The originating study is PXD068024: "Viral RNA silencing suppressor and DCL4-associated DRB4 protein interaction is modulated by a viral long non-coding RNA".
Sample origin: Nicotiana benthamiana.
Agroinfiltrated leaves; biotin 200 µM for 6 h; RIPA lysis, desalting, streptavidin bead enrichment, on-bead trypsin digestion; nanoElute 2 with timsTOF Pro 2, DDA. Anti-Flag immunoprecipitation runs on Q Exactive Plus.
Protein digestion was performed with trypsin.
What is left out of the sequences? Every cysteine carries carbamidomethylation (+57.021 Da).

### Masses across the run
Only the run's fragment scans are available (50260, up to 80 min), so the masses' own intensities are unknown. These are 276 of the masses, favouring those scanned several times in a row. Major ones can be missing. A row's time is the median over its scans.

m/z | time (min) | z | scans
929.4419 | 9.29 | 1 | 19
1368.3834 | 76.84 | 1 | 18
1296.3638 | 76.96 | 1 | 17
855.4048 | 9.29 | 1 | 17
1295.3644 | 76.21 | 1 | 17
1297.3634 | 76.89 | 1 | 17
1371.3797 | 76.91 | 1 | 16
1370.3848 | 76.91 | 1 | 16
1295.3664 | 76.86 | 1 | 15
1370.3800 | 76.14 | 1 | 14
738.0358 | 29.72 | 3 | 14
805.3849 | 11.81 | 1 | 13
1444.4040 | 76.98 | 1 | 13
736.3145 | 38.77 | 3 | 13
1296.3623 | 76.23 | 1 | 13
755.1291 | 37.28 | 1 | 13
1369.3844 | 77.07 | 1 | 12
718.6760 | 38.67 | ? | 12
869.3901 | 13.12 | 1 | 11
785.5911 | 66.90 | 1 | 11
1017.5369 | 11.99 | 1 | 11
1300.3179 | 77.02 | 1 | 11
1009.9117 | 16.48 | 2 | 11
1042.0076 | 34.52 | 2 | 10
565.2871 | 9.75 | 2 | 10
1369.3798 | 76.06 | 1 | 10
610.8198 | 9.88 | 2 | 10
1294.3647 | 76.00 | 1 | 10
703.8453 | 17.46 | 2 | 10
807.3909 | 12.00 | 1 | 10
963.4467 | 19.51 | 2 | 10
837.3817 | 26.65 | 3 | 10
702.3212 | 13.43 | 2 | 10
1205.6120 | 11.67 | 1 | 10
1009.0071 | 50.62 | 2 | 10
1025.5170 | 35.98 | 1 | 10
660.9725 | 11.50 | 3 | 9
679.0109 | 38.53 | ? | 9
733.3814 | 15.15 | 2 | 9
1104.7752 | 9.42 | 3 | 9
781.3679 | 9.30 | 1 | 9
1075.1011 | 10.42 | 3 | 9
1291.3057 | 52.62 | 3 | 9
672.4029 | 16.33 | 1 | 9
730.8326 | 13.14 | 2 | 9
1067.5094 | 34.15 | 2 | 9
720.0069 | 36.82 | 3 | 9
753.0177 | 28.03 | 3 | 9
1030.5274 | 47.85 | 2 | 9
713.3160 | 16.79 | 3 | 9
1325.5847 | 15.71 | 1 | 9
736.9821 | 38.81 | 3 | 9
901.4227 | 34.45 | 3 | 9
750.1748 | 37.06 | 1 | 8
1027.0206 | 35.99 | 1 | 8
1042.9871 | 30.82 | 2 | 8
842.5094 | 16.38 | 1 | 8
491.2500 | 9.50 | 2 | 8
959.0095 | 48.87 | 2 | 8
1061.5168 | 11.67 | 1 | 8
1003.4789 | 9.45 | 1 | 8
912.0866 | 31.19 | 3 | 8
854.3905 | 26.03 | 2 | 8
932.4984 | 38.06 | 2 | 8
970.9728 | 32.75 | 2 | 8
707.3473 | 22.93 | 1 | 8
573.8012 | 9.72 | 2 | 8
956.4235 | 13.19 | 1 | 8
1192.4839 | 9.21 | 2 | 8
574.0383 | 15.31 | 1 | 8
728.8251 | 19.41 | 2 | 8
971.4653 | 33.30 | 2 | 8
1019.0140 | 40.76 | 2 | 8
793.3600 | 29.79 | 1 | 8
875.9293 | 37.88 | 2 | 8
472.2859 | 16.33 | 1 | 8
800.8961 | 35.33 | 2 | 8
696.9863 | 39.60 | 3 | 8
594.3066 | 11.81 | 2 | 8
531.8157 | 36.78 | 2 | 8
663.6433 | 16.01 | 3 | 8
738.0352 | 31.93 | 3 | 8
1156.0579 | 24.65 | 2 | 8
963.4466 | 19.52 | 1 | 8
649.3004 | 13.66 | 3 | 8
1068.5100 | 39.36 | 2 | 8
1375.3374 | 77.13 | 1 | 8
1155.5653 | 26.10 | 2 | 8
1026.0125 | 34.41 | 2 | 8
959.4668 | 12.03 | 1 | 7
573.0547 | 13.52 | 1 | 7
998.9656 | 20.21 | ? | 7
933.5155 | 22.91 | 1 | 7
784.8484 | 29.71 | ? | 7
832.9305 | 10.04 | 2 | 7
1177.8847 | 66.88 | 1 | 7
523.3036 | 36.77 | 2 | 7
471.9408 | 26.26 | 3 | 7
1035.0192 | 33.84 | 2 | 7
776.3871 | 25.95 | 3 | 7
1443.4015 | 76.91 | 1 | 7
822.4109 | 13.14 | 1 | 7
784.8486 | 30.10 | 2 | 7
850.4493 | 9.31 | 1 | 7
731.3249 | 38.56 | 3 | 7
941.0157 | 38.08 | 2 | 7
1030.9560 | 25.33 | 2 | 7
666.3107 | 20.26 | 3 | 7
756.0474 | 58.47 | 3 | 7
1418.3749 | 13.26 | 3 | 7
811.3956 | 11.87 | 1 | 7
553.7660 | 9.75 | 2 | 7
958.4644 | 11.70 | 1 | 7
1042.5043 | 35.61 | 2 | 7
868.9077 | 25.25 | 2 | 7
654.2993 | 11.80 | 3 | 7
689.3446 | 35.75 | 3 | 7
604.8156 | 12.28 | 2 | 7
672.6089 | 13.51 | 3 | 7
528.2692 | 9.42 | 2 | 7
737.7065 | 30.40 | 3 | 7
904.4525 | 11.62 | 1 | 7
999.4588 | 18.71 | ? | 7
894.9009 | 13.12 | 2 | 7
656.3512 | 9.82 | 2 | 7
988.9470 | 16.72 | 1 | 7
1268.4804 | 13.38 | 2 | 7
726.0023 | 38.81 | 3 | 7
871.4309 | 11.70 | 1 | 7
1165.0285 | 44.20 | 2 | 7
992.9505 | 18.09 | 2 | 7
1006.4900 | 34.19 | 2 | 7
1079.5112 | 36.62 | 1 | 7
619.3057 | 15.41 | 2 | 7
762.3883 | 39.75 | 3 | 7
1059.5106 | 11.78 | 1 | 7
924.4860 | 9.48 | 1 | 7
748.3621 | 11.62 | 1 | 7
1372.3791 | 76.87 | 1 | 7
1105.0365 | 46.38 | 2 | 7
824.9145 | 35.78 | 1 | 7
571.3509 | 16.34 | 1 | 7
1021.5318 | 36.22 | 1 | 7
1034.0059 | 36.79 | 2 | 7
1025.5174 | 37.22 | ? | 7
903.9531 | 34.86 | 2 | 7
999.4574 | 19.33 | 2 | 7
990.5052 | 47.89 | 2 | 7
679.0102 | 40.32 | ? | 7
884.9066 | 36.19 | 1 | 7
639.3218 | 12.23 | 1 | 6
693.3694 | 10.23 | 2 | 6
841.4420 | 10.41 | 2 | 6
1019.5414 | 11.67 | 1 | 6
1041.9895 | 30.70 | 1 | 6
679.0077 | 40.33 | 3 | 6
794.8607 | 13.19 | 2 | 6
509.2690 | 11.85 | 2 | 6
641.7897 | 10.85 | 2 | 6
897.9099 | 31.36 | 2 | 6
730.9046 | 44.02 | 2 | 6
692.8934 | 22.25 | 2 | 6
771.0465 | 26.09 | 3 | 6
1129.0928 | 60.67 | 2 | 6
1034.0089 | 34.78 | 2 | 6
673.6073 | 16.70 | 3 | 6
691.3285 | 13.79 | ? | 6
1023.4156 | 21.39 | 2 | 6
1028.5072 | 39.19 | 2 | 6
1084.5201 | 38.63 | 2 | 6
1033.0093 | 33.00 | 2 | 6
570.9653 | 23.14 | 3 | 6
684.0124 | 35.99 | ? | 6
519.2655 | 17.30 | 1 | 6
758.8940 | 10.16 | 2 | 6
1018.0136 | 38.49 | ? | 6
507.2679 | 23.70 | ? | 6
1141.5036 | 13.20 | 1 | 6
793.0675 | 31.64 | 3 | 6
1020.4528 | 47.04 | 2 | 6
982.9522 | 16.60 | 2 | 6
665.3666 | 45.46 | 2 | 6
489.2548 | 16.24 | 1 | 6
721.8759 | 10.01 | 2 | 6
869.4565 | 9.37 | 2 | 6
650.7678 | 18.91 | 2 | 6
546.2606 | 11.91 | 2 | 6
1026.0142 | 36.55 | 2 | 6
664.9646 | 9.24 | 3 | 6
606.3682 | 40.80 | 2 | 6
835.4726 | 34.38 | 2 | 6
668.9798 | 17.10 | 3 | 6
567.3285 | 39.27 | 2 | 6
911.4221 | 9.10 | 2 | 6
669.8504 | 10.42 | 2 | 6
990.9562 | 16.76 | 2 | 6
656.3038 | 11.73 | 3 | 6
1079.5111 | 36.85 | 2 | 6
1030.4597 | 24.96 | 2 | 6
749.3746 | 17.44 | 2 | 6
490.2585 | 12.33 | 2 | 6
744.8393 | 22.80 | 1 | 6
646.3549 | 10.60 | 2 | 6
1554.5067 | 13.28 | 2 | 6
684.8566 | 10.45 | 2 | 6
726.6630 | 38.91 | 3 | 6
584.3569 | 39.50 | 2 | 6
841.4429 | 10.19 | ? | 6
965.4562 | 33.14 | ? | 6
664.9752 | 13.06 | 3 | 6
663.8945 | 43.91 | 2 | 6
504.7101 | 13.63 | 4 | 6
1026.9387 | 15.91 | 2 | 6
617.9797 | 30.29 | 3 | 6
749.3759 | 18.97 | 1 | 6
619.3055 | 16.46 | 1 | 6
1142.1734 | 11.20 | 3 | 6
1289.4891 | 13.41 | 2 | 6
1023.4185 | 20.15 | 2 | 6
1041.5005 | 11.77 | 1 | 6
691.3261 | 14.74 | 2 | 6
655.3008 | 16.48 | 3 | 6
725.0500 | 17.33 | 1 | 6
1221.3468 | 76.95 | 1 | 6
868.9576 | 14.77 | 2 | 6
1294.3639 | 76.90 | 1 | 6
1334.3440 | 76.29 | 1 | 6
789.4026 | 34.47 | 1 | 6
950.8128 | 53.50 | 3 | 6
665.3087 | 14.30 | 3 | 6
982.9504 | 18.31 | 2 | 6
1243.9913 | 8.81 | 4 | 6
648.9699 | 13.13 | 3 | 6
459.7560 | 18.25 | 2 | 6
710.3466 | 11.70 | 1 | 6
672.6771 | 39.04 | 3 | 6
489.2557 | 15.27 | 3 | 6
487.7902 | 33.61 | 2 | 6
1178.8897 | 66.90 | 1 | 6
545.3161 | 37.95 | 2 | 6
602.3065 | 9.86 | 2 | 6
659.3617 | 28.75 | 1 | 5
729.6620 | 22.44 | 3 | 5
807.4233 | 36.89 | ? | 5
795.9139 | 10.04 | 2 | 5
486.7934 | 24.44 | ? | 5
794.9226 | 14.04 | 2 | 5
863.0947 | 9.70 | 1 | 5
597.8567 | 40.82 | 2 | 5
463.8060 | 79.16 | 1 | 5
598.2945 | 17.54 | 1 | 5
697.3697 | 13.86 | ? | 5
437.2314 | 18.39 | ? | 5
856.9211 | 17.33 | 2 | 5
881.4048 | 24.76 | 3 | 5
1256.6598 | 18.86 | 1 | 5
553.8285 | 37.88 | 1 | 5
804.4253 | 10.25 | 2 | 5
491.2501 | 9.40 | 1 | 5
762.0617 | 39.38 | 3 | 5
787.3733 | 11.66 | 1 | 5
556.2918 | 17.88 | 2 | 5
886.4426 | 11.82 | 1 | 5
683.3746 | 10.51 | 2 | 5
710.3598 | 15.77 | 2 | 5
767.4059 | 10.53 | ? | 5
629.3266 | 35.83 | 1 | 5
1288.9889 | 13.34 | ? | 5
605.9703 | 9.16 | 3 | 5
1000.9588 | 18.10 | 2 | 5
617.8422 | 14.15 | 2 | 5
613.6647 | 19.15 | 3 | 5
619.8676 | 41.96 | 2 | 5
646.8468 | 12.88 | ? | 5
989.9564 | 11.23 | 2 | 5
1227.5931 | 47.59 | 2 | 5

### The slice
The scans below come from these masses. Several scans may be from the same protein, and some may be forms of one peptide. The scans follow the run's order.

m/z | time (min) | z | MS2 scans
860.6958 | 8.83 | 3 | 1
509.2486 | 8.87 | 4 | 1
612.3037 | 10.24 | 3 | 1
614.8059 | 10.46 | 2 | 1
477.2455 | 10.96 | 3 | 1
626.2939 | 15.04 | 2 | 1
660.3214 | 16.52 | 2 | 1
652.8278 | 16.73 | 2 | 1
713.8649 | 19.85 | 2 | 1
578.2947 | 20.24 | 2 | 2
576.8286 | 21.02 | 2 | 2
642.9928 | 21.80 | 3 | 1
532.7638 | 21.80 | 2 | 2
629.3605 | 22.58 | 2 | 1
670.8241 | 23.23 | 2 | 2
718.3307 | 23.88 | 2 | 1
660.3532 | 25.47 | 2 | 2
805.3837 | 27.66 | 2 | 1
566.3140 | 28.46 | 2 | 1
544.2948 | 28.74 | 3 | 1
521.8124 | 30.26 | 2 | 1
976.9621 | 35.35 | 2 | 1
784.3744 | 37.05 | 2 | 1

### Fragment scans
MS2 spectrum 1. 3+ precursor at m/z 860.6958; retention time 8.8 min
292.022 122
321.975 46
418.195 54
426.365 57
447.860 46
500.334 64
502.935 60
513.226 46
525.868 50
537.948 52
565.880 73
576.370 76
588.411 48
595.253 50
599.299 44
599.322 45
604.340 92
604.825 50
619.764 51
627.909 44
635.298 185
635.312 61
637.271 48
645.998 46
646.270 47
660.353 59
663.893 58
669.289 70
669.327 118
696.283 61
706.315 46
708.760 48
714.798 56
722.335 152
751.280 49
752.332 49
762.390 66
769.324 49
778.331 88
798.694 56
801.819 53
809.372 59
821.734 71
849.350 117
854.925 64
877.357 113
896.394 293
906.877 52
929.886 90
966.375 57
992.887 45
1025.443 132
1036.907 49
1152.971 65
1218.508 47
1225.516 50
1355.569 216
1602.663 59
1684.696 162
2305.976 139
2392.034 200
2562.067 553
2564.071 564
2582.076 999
First choice: TSSSTDGDVKM(ox)TEAEESSSGSGEASK [0.90]
Peak annotations: 513.226 = y11^2, 635.298 = y7, 669.289 = b13-H2O^2, 722.335 = y8, 751.280 = b8, 769.324 = b15-H2O^2, 778.331 = b15^2, 801.819 = y16^2, 809.372 = y9, 877.357 = b17-H2O^2, 896.394 = y10, 929.886 = b18^2, 992.887 = b20-H2O^2, 1025.443 = y11, 1036.907 = b21-NH3^2, 1152.971 = y23^2, 1225.516 = y13, 1355.569 = b13, 1602.663 = y16, 1684.696 = b16, 2392.034 = y24

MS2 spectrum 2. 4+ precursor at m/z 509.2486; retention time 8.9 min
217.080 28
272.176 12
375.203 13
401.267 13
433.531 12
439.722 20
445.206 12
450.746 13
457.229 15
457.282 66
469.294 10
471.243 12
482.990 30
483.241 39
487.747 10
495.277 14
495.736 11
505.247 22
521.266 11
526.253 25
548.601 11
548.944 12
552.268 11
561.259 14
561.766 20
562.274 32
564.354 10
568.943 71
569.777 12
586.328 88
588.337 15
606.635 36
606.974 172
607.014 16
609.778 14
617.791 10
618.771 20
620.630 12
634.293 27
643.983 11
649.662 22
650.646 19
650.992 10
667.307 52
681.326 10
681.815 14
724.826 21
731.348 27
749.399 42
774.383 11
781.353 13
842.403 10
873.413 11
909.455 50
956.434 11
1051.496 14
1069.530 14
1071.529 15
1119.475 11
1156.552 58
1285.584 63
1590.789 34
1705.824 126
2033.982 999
First choice: SEIDKKPDAGDEYEGKPR [0.99]
Peak annotations: 217.080 = b2, 272.176 = y2, 375.203 = y6^2, 439.722 = y7^2, 445.206 = y12^3, 457.229 = b8^2, 457.282 = y4, 521.266 = b10^2, 552.268 = y10-H2O^2, 561.259 = y10^2, 568.943 = y15^3, 569.777 = b11-H2O^2, 586.328 = y5, 606.635 = y16^3, 609.778 = y11-H2O^2, 618.771 = y11^2, 620.630 = b17^3, 634.293 = b12-H2O^2, 649.662 = y17^3, 667.307 = y12^2, 724.826 = b13^2, 731.348 = y13^2, 749.399 = y6, 873.413 = b16-NH3^2, 909.455 = y16^2, 1156.552 = b11, 1285.584 = b12, 2033.982 = p

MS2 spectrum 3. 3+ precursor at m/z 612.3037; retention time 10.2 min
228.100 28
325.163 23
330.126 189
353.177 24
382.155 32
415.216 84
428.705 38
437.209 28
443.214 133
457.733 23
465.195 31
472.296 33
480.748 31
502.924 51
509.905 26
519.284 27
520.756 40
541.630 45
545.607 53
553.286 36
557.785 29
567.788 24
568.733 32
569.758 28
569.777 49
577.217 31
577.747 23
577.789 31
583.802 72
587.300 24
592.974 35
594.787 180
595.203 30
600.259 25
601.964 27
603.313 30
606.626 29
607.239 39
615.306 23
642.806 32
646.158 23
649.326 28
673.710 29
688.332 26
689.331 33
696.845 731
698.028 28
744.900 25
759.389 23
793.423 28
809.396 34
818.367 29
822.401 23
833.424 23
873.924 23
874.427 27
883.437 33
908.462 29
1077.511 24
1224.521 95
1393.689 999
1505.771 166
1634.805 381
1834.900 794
First choice: AEEIPEEEKNLGPHSR [0.90]
Peak annotations: 330.126 = b3, 415.216 = a4, 443.214 = b4, 519.284 = y9^2, 545.607 = y14^3, 553.286 = y5, 583.802 = y10^2, 606.626 = p-NH3^3, 688.332 = y12-NH3^2, 696.845 = y12^2, 809.396 = y14-NH3^2, 873.924 = y15-NH3^2, 874.427 = y15-NH3^2 13C, 1505.771 = y13, 1634.805 = y14, 1834.900 = p

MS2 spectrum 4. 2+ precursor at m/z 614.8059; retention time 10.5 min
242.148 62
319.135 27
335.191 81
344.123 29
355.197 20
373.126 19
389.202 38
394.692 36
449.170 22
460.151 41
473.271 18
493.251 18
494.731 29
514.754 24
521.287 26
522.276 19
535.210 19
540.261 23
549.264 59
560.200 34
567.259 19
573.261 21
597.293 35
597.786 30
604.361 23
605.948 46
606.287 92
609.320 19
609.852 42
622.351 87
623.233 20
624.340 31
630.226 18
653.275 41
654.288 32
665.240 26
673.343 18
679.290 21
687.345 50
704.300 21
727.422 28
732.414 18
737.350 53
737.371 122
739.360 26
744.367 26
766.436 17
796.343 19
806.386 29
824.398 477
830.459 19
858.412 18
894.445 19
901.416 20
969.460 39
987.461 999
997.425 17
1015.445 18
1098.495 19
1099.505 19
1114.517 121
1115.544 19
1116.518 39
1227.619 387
First choice: LQYSDTSVSTK [0.99]
Peak annotations: 242.148 = b2, 335.191 = y3, 521.287 = y5, 549.264 = y10-H2O^2, 606.287 = p-NH3^2, 622.351 = y6, 737.371 = y7, 806.386 = y8-H2O, 824.398 = y8, 969.460 = y9-H2O, 987.461 = y9, 1098.495 = y10-NH3, 1099.505 = y10-NH3 13C

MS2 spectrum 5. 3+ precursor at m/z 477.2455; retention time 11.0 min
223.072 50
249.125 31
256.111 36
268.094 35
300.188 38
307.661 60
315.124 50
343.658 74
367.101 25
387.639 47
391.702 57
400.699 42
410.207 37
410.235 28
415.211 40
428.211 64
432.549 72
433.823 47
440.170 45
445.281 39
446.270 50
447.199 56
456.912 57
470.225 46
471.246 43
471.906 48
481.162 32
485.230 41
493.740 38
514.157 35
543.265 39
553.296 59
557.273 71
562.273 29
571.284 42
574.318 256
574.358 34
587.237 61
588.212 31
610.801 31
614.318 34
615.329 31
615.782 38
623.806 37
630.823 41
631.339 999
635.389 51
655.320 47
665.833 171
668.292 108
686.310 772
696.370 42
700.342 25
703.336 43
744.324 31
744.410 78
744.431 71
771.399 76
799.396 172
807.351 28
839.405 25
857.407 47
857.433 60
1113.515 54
First choice: VARDEDLGEQIGK [0.99]
Peak annotations: 300.188 = y3-NH3, 307.661 = y6-NH3^2, 343.658 = b6^2, 428.211 = internal LGEQ, 445.281 = y4, 471.246 = p-H2O^3, 543.265 = y10-H2O^2, 571.284 = b5, 574.318 = y5, 614.318 = y6-NH3, 631.339 = y6, 665.833 = y12^2, 668.292 = b6-H2O, 686.310 = b6, 744.431 = y7, 771.399 = a7, 799.396 = b7, 1113.515 = b10

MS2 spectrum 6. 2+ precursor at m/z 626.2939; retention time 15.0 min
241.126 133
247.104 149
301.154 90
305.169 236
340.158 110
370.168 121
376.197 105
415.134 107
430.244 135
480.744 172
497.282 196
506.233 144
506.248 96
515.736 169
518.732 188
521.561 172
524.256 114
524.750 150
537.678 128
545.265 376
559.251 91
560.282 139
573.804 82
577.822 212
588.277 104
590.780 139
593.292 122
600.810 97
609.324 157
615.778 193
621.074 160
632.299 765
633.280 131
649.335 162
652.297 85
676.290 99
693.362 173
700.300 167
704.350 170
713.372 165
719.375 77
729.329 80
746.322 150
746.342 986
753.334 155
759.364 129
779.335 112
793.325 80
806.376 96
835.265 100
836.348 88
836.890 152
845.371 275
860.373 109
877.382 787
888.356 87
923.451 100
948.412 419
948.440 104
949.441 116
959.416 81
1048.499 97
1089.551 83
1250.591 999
First choice: GFVAMNSPSGER [0.99]
Peak annotations: 506.248 = b5, 515.736 = y10-NH3^2, 524.256 = y10^2, 545.265 = y5, 632.299 = y6, 729.329 = y7-NH3, 746.342 = y7, 860.373 = y8-NH3, 877.382 = y8, 948.412 = b10

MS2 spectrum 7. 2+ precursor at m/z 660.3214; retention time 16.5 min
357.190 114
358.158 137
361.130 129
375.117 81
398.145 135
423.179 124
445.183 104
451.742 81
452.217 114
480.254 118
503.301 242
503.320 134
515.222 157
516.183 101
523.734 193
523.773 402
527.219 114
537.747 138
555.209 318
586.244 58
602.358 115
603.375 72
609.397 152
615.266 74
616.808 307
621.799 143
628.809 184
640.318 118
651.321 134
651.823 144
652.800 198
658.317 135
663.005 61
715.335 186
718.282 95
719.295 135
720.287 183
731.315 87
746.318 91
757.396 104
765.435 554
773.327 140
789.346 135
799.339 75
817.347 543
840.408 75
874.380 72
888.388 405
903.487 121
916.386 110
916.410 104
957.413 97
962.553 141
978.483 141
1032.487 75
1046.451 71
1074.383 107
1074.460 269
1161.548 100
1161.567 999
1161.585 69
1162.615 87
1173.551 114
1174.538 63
First choice: SADSGHYVAWVK [0.99]
Peak annotations: 357.190 = internal VAW, 361.130 = b4, 445.183 = internal SGHY, 451.742 = y7^2, 480.254 = y8^2, 503.301 = y4, 523.773 = y9^2, 527.219 = a6, 555.209 = b6, 602.358 = y5, 616.808 = y11^2, 651.321 = p-H2O^2, 651.823 = p-H2O^2 13C, 718.282 = b7, 765.435 = y6, 789.346 = a8, 799.339 = b8-H2O, 817.347 = b8, 888.388 = b9, 1074.460 = b10, 1161.567 = y10, 1173.551 = b11

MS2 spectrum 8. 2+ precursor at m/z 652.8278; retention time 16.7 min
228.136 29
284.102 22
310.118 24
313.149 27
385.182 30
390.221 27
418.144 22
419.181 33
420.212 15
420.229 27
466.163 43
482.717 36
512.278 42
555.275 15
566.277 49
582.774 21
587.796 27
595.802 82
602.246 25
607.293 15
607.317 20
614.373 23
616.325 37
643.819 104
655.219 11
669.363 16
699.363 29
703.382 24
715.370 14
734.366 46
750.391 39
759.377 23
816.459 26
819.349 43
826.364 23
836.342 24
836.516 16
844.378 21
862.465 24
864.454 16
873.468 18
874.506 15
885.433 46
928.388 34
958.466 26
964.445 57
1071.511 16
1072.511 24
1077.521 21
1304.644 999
First choice: GGLLKDDADWSK [0.99]
Peak annotations: 228.136 = b3, 420.229 = y3, 482.717 = y8^2, 595.802 = y10^2, 643.819 = p-H2O^2, 699.363 = b7, 836.342 = y7, 885.433 = b9, 964.445 = y8, 1071.511 = b10, 1077.521 = y9, 1304.644 = p

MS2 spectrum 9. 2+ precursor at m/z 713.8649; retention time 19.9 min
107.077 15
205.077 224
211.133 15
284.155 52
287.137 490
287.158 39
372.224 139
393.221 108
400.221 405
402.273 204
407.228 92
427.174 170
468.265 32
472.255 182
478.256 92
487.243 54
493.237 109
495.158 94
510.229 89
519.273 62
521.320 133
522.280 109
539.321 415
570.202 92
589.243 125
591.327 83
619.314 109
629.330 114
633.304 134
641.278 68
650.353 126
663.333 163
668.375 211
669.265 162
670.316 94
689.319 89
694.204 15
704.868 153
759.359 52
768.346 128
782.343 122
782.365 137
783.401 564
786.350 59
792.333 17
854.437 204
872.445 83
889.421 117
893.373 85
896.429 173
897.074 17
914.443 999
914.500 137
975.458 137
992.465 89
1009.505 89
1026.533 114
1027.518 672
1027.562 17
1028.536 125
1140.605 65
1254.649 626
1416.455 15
First choice: TANLLMDEHGVVK [0.99]
Peak annotations: 287.137 = b3, 372.224 = a4, 400.221 = b4, 402.273 = y4, 539.321 = y5, 619.314 = y11-NH3^2, 650.353 = y6-H2O, 668.375 = y6, 704.868 = p-H2O^2, 759.359 = b7, 783.401 = y7, 896.429 = y8-H2O, 914.443 = y8, 1009.505 = y9-H2O, 1027.518 = y9, 1140.605 = y10, 1254.649 = y11

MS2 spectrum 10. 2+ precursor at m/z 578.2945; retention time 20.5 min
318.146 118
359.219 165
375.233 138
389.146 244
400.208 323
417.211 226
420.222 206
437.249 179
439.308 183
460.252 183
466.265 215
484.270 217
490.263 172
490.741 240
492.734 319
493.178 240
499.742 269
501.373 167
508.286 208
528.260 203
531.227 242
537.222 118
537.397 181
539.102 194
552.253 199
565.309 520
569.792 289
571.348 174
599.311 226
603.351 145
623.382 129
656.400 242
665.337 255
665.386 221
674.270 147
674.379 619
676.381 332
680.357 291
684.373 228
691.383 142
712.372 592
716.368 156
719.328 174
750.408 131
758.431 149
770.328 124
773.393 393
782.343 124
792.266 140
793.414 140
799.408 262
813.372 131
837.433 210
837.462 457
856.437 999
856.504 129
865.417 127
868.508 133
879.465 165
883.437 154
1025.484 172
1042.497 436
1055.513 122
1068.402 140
First choice: LGEGSFGAVYR [0.99]
Peak annotations: 400.208 = y7^2, 420.222 = y3-NH3, 437.249 = y3, 508.286 = y4, 565.309 = y5, 712.372 = y6, 719.328 = b8, 799.408 = y7, 856.437 = y8, 1042.497 = y10

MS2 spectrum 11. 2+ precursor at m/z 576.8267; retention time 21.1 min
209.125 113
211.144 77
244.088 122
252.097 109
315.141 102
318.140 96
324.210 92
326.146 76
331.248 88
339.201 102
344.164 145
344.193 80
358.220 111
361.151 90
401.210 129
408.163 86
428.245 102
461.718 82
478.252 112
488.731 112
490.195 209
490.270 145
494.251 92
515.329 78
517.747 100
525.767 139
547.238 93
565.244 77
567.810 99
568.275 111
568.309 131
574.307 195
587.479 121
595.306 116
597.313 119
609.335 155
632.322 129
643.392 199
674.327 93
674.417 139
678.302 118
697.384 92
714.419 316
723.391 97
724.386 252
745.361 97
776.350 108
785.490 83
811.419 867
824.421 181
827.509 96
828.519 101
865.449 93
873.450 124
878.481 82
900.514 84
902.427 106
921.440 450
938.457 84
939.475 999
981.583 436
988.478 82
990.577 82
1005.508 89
First choice: GNPGLAGAGAVLR [0.99]
Peak annotations: 252.097 = b3-NH3, 326.146 = b4, 515.329 = y5, 568.309 = p-NH3^2, 643.392 = y7, 714.419 = y8, 827.509 = y9, 828.519 = y9 13C, 865.449 = b11, 981.583 = y11

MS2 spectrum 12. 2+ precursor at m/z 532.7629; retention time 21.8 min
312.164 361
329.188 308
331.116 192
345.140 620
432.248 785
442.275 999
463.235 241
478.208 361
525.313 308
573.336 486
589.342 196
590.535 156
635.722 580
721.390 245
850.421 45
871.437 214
First choice: TNEMFLPGR [0.99]
Peak annotations: 312.164 = y3-NH3, 329.188 = y3, 345.140 = b3, 442.275 = y4, 589.342 = y5

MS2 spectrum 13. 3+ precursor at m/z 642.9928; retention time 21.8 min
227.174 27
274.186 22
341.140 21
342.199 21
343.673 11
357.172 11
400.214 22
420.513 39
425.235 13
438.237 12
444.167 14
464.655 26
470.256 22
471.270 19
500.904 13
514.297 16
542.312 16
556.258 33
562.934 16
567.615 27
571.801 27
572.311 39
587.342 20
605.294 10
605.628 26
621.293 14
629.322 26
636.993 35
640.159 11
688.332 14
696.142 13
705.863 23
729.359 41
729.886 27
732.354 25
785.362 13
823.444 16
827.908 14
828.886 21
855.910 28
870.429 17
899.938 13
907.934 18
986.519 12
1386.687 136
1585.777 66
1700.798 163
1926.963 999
First choice: LLDQAEDPANRPAFDVR [0.90]
Peak annotations: 227.174 = b2, 274.186 = y2, 342.199 = b3, 357.172 = internal LDQ, 444.167 = internal DQAE, 470.256 = b4, 571.801 = y10^2, 605.294 = y16^3, 629.322 = y11^2, 636.993 = p-H2O^3, 729.359 = y13^2, 785.362 = b7, 1386.687 = y12, 1585.777 = y14, 1700.798 = y15, 1926.963 = p

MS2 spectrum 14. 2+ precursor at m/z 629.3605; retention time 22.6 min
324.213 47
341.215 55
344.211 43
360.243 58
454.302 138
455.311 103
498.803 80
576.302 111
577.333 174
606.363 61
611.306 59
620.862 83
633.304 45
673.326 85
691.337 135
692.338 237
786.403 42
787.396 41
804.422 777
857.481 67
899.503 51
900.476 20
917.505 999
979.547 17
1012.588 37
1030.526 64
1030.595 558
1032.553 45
First choice: NILLLDSEGKR [0.99]
Peak annotations: 341.215 = b3, 454.302 = b4, 673.326 = y6-H2O, 691.337 = y6, 786.403 = y7-H2O, 787.396 = y7-NH3, 804.422 = y7, 899.503 = y8-H2O, 900.476 = y8-NH3, 917.505 = y8, 1012.588 = y9-H2O, 1030.595 = y9

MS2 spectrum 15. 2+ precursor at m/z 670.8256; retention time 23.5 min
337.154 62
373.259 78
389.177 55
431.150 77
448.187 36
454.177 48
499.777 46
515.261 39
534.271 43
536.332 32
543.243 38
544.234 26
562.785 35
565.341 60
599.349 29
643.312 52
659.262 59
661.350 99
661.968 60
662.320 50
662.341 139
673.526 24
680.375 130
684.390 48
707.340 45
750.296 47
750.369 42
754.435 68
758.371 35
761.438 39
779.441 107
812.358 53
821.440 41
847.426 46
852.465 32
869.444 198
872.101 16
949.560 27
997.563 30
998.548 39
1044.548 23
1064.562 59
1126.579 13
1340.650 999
First choice: (ac)-GDEKDAFYVVR [0.90]
Peak annotations: 373.259 = y3, 536.332 = y4, 662.320 = p-NH3^2, 754.435 = y6, 869.444 = y7, 997.563 = y8, 1126.579 = y9

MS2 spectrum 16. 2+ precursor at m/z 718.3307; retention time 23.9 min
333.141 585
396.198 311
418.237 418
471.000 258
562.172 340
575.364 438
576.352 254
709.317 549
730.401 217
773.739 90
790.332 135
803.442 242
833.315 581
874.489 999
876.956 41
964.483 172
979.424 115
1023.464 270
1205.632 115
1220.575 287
First choice: SDDDEALDISSIR [0.60]; else other [0.40]
Peak annotations: 562.172 = b5, 709.317 = p-H2O^2, 874.489 = y8

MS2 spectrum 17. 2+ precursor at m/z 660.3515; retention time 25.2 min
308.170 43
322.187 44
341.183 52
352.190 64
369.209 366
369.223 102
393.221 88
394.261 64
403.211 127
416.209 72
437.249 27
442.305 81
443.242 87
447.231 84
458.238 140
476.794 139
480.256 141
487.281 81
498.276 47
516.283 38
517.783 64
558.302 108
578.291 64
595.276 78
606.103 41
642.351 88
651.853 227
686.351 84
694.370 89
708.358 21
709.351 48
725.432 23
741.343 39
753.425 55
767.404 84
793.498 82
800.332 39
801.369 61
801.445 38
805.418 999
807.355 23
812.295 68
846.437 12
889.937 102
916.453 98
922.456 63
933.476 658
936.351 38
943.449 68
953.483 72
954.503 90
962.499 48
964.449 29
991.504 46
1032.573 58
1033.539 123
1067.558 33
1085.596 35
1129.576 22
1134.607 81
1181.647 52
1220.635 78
First choice: VSTVQPLDSAFR [0.99]
Peak annotations: 322.187 = y2, 369.209 = b4-H2O, 393.221 = y3, 403.211 = y7^2, 458.238 = y8-H2O^2, 480.256 = y4, 558.302 = y10-H2O^2, 595.276 = y5, 708.358 = y6, 725.432 = b7, 805.418 = y7, 916.453 = y8-NH3, 933.476 = y8, 1220.635 = y11

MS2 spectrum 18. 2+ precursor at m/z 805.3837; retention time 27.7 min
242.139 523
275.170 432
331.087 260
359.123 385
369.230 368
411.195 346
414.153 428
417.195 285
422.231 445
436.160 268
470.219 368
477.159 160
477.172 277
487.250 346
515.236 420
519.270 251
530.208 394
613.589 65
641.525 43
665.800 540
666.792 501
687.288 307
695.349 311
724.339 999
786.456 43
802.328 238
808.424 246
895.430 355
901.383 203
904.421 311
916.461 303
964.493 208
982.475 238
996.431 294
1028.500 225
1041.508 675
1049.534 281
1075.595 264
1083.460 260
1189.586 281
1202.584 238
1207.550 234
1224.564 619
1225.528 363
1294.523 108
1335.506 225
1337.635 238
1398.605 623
First choice: GSQLEDGDIICFQK [0.99]
Peak annotations: 275.170 = y2, 436.160 = internal CFQ, 487.250 = a5, 515.236 = b5, 687.288 = b7, 695.349 = y5, 724.339 = y12-H2O^2, 802.328 = b8, 808.424 = y6, 1028.500 = b10, 1207.550 = y10-NH3, 1224.564 = y10, 1337.635 = y11

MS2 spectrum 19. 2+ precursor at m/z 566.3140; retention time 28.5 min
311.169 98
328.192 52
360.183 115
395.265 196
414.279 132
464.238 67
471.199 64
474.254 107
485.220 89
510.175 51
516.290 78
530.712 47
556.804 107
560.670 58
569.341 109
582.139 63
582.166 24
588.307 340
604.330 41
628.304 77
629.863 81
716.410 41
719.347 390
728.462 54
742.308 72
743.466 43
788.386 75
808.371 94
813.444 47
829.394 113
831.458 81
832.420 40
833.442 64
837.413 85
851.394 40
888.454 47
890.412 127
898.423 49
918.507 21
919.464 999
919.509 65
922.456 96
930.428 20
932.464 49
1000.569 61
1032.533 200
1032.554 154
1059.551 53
First choice: VLSLMDQGLR [0.99]
Peak annotations: 328.192 = y3-NH3, 360.183 = y6^2, 395.265 = b4-H2O, 588.307 = y5, 719.347 = y6, 832.420 = y7, 919.464 = y8, 1032.554 = y9

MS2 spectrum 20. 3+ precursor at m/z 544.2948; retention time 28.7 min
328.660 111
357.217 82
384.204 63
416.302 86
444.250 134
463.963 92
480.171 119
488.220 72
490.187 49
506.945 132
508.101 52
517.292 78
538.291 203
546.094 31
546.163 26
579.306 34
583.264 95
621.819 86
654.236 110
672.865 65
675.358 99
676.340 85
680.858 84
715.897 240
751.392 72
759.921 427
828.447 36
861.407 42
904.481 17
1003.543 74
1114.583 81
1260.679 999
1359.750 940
First choice: (ac)-ASAVVEKTEEELRK [0.90]
Peak annotations: 416.302 = y3, 538.291 = p-H2O^3, 715.897 = y12^2, 828.447 = b8, 904.481 = y7, 1260.679 = y10, 1359.750 = y11

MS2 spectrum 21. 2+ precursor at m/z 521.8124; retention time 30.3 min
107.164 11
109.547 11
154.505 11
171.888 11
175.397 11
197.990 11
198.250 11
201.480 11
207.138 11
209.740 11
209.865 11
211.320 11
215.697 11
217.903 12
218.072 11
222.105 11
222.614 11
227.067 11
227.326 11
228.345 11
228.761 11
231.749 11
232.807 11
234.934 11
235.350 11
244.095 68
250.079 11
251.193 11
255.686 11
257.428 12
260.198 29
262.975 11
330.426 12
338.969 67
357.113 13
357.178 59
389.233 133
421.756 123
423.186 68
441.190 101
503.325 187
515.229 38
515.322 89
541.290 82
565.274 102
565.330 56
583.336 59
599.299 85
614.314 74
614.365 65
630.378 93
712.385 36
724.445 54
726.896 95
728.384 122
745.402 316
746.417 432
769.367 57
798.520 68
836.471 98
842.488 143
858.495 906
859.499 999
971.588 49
First choice: AILDQIELK [0.80]; else other [0.20]
Peak annotations: 260.198 = y2, 389.233 = y3, 541.290 = b5, 630.378 = y5, 728.384 = y6-NH3, 745.402 = y6, 858.495 = y7, 859.499 = y7 13C, 971.588 = y8

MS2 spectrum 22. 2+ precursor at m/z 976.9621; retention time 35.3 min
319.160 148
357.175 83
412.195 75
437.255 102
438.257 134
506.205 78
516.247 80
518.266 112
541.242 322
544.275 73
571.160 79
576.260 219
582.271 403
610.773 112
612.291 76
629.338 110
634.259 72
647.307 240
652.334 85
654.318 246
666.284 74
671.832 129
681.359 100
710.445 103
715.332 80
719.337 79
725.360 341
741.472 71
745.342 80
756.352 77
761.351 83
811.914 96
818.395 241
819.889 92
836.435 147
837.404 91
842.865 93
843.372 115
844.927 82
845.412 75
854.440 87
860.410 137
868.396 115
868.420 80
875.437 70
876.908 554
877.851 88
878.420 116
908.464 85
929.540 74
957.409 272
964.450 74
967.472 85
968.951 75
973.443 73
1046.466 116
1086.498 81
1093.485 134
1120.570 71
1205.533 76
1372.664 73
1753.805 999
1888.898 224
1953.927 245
First choice: GVITM(ox)QDVEM(ox)AVADAADGK [0.65]; else other [0.35]
Peak annotations: 319.160 = y3, 518.266 = b5, 576.260 = y6, 647.307 = y7, 761.351 = b7, 860.410 = b8, 964.450 = y10, 1093.485 = y11

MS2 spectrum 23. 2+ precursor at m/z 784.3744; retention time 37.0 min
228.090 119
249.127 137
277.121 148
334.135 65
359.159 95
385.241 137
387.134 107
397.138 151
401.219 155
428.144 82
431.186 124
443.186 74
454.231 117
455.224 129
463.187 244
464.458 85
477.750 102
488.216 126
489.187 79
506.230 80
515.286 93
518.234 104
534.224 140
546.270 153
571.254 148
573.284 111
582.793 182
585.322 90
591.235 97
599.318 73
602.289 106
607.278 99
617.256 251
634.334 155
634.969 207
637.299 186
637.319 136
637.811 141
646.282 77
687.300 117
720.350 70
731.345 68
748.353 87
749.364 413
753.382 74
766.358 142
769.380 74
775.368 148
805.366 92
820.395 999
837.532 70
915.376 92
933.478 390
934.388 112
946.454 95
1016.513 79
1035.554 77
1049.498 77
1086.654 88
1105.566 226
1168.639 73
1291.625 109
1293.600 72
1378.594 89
First choice: FEGEATLADLMQSR [0.99]
Peak annotations: 249.127 = a2, 277.121 = b2, 334.135 = b3, 359.159 = internal GEAT, 463.187 = b4, 488.216 = internal DLMQ, 534.224 = b5, 617.256 = b6-H2O, 634.334 = y5, 637.319 = y12-H2O^2, 637.811 = y12-NH3^2, 731.345 = y6-H2O, 748.353 = b7, 749.364 = y6, 775.368 = p-H2O^2, 820.395 = y7, 933.478 = y8, 1016.513 = y9-H2O, 1105.566 = y10, 1291.625 = y12

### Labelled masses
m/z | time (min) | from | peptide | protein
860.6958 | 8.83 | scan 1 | TSSSTDGDVKM(ox)TEAEESSSGSGEASK | Ubiquitin carboxyl-terminal hydrolase (A0A1U7WPX5)
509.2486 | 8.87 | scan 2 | SEIDKKPDAGDEYEGKPR | Suppressor of mec-8 and unc-52 protein homolog 2-like (A0A1S4C199)
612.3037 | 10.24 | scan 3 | AEEIPEEEKNLGPHSR | ubiquitinyl hydrolase 1 (A0A1U7X2A4)
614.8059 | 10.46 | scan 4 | LQYSDTSVSTK | ubiquitinyl hydrolase 1 (A0A1U7X2A4)
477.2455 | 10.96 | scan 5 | VARDEDLGEQIGK | ubiquitinyl hydrolase 1 (A0A1U7X2A4)
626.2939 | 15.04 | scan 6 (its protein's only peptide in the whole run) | GFVAMNSPSGER | Uncharacterized protein LOC104237166 (A0A1U7XFC0) (rests on one peptide)
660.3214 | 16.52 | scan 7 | SADSGHYVAWVK | Ubiquitin carboxyl-terminal hydrolase (A0A1U7WPX5)
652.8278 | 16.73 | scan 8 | GGLLKDDADWSK | Ubiquitin carboxyl-terminal hydrolase (A0A1U7WPX5)
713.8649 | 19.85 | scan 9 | TANLLMDEHGVVK | Serine/threonine-protein kinase STY8 (A0AC58U9D0)
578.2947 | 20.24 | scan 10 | LGEGSFGAVYR | non-specific serine/threonine protein kinase (A0A1S3ZMR5)
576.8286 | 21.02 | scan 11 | GNPGLAGAGAVLR | Uncharacterized protein LOC104234239 isoform X1 (A0A1U7X1Q7)
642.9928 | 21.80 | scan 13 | LLDQAEDPANRPAFDVR | Serine/threonine-protein kinase STY8 (A0AC58U9D0)
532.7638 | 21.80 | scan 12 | TNEMFLPGR | Suppressor of mec-8 and unc-52 protein homolog 2-like (A0A1S4C199)
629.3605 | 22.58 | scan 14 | NILLLDSEGKR | Coatomer subunit zeta (A0A1U7XHM9)
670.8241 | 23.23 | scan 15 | (ac)-GDEKDAFYVVR | Uncharacterized protein LOC104234239 isoform X1 (A0A1U7X1Q7)
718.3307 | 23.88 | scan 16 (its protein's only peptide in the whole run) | SDDDEALDISSIR (uncertain) | Translation initiation factor IF-3 (A0A1U7WTR5), if the peptide is right (rests on one peptide)
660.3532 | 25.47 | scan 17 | VSTVQPLDSAFR | Nucleolar protein 6 isoform X1 (A0A1U7WR34)
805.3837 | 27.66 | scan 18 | GSQLEDGDIICFQK | ubiquitinyl hydrolase 1 (A0A1U7X2A4)
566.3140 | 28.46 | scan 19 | VLSLMDQGLR | Nucleolar protein 6 isoform X1 (A0A1U7WR34)
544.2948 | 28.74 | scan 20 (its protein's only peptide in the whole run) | (ac)-ASAVVEKTEEELRK | Uncharacterized protein LOC107768853 (A0AC58TC35) (rests on one peptide)
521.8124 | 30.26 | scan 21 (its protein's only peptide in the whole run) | AILDQIELK (uncertain) | chalcone synthase (A0A1U7X5Z6), if the peptide is right (rests on one peptide)
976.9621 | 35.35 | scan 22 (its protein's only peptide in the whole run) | GVITM(ox)QDVEM(ox)AVADAADGK (uncertain) | Uncharacterized protein LOC104226883 (A0A1U7WRG7), if the peptide is right (rests on one peptide)
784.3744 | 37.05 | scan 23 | FEGEATLADLMQSR | non-specific serine/threonine protein kinase (A0A1S3ZMR5)

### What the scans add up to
- Scans 1, 7 and 8: 3 peptides of Ubiquitin carboxyl-terminal hydrolase (LOC104226433, A0A1U7WPX5, Nicotiana sylvestris). These scans cover residues 48-59, 370-395 and 430-441 of its 487 residues.
- Scans 2 and 12: 2 peptides of Suppressor of mec-8 and unc-52 protein homolog 2-like (LOC107814039, A0A1S4C199, Nicotiana tabacum). These scans cover residues 102-119 and 150-158 of its 557 residues.
- Scans 3, 4, 5 and 18: 4 peptides of ubiquitinyl hydrolase 1 (LOC104229969, A0A1U7X2A4, Nicotiana sylvestris). These scans cover residues 251-261, 569-581, 762-775 and 979-994 of its 1116 residues.
- Scans 9 and 13: 2 peptides of Serine/threonine-protein kinase STY8 (LOC107784167, A0AC58U9D0, Nicotiana tabacum). These scans cover residues 85-101 and 406-418 of its 563 residues.
- Scans 10 and 23: 2 peptides of non-specific serine/threonine protein kinase (LOC107788489, A0A1S3ZMR5, Nicotiana tabacum). These scans cover residues 145-155 and 220-233 of its 577 residues.
- Scans 11 and 15: 2 peptides of Uncharacterized protein LOC104234239 isoform X1 (LOC104234239, A0A1U7X1Q7, Nicotiana sylvestris). These scans cover residues 2-12 and 157-169 of its 287 residues.
- Scans 17 and 19: 2 peptides of Nucleolar protein 6 isoform X1 (LOC104226778, A0A1U7WR34, Nicotiana sylvestris). These scans cover residues 417-426 and 588-599 of its 1052 residues.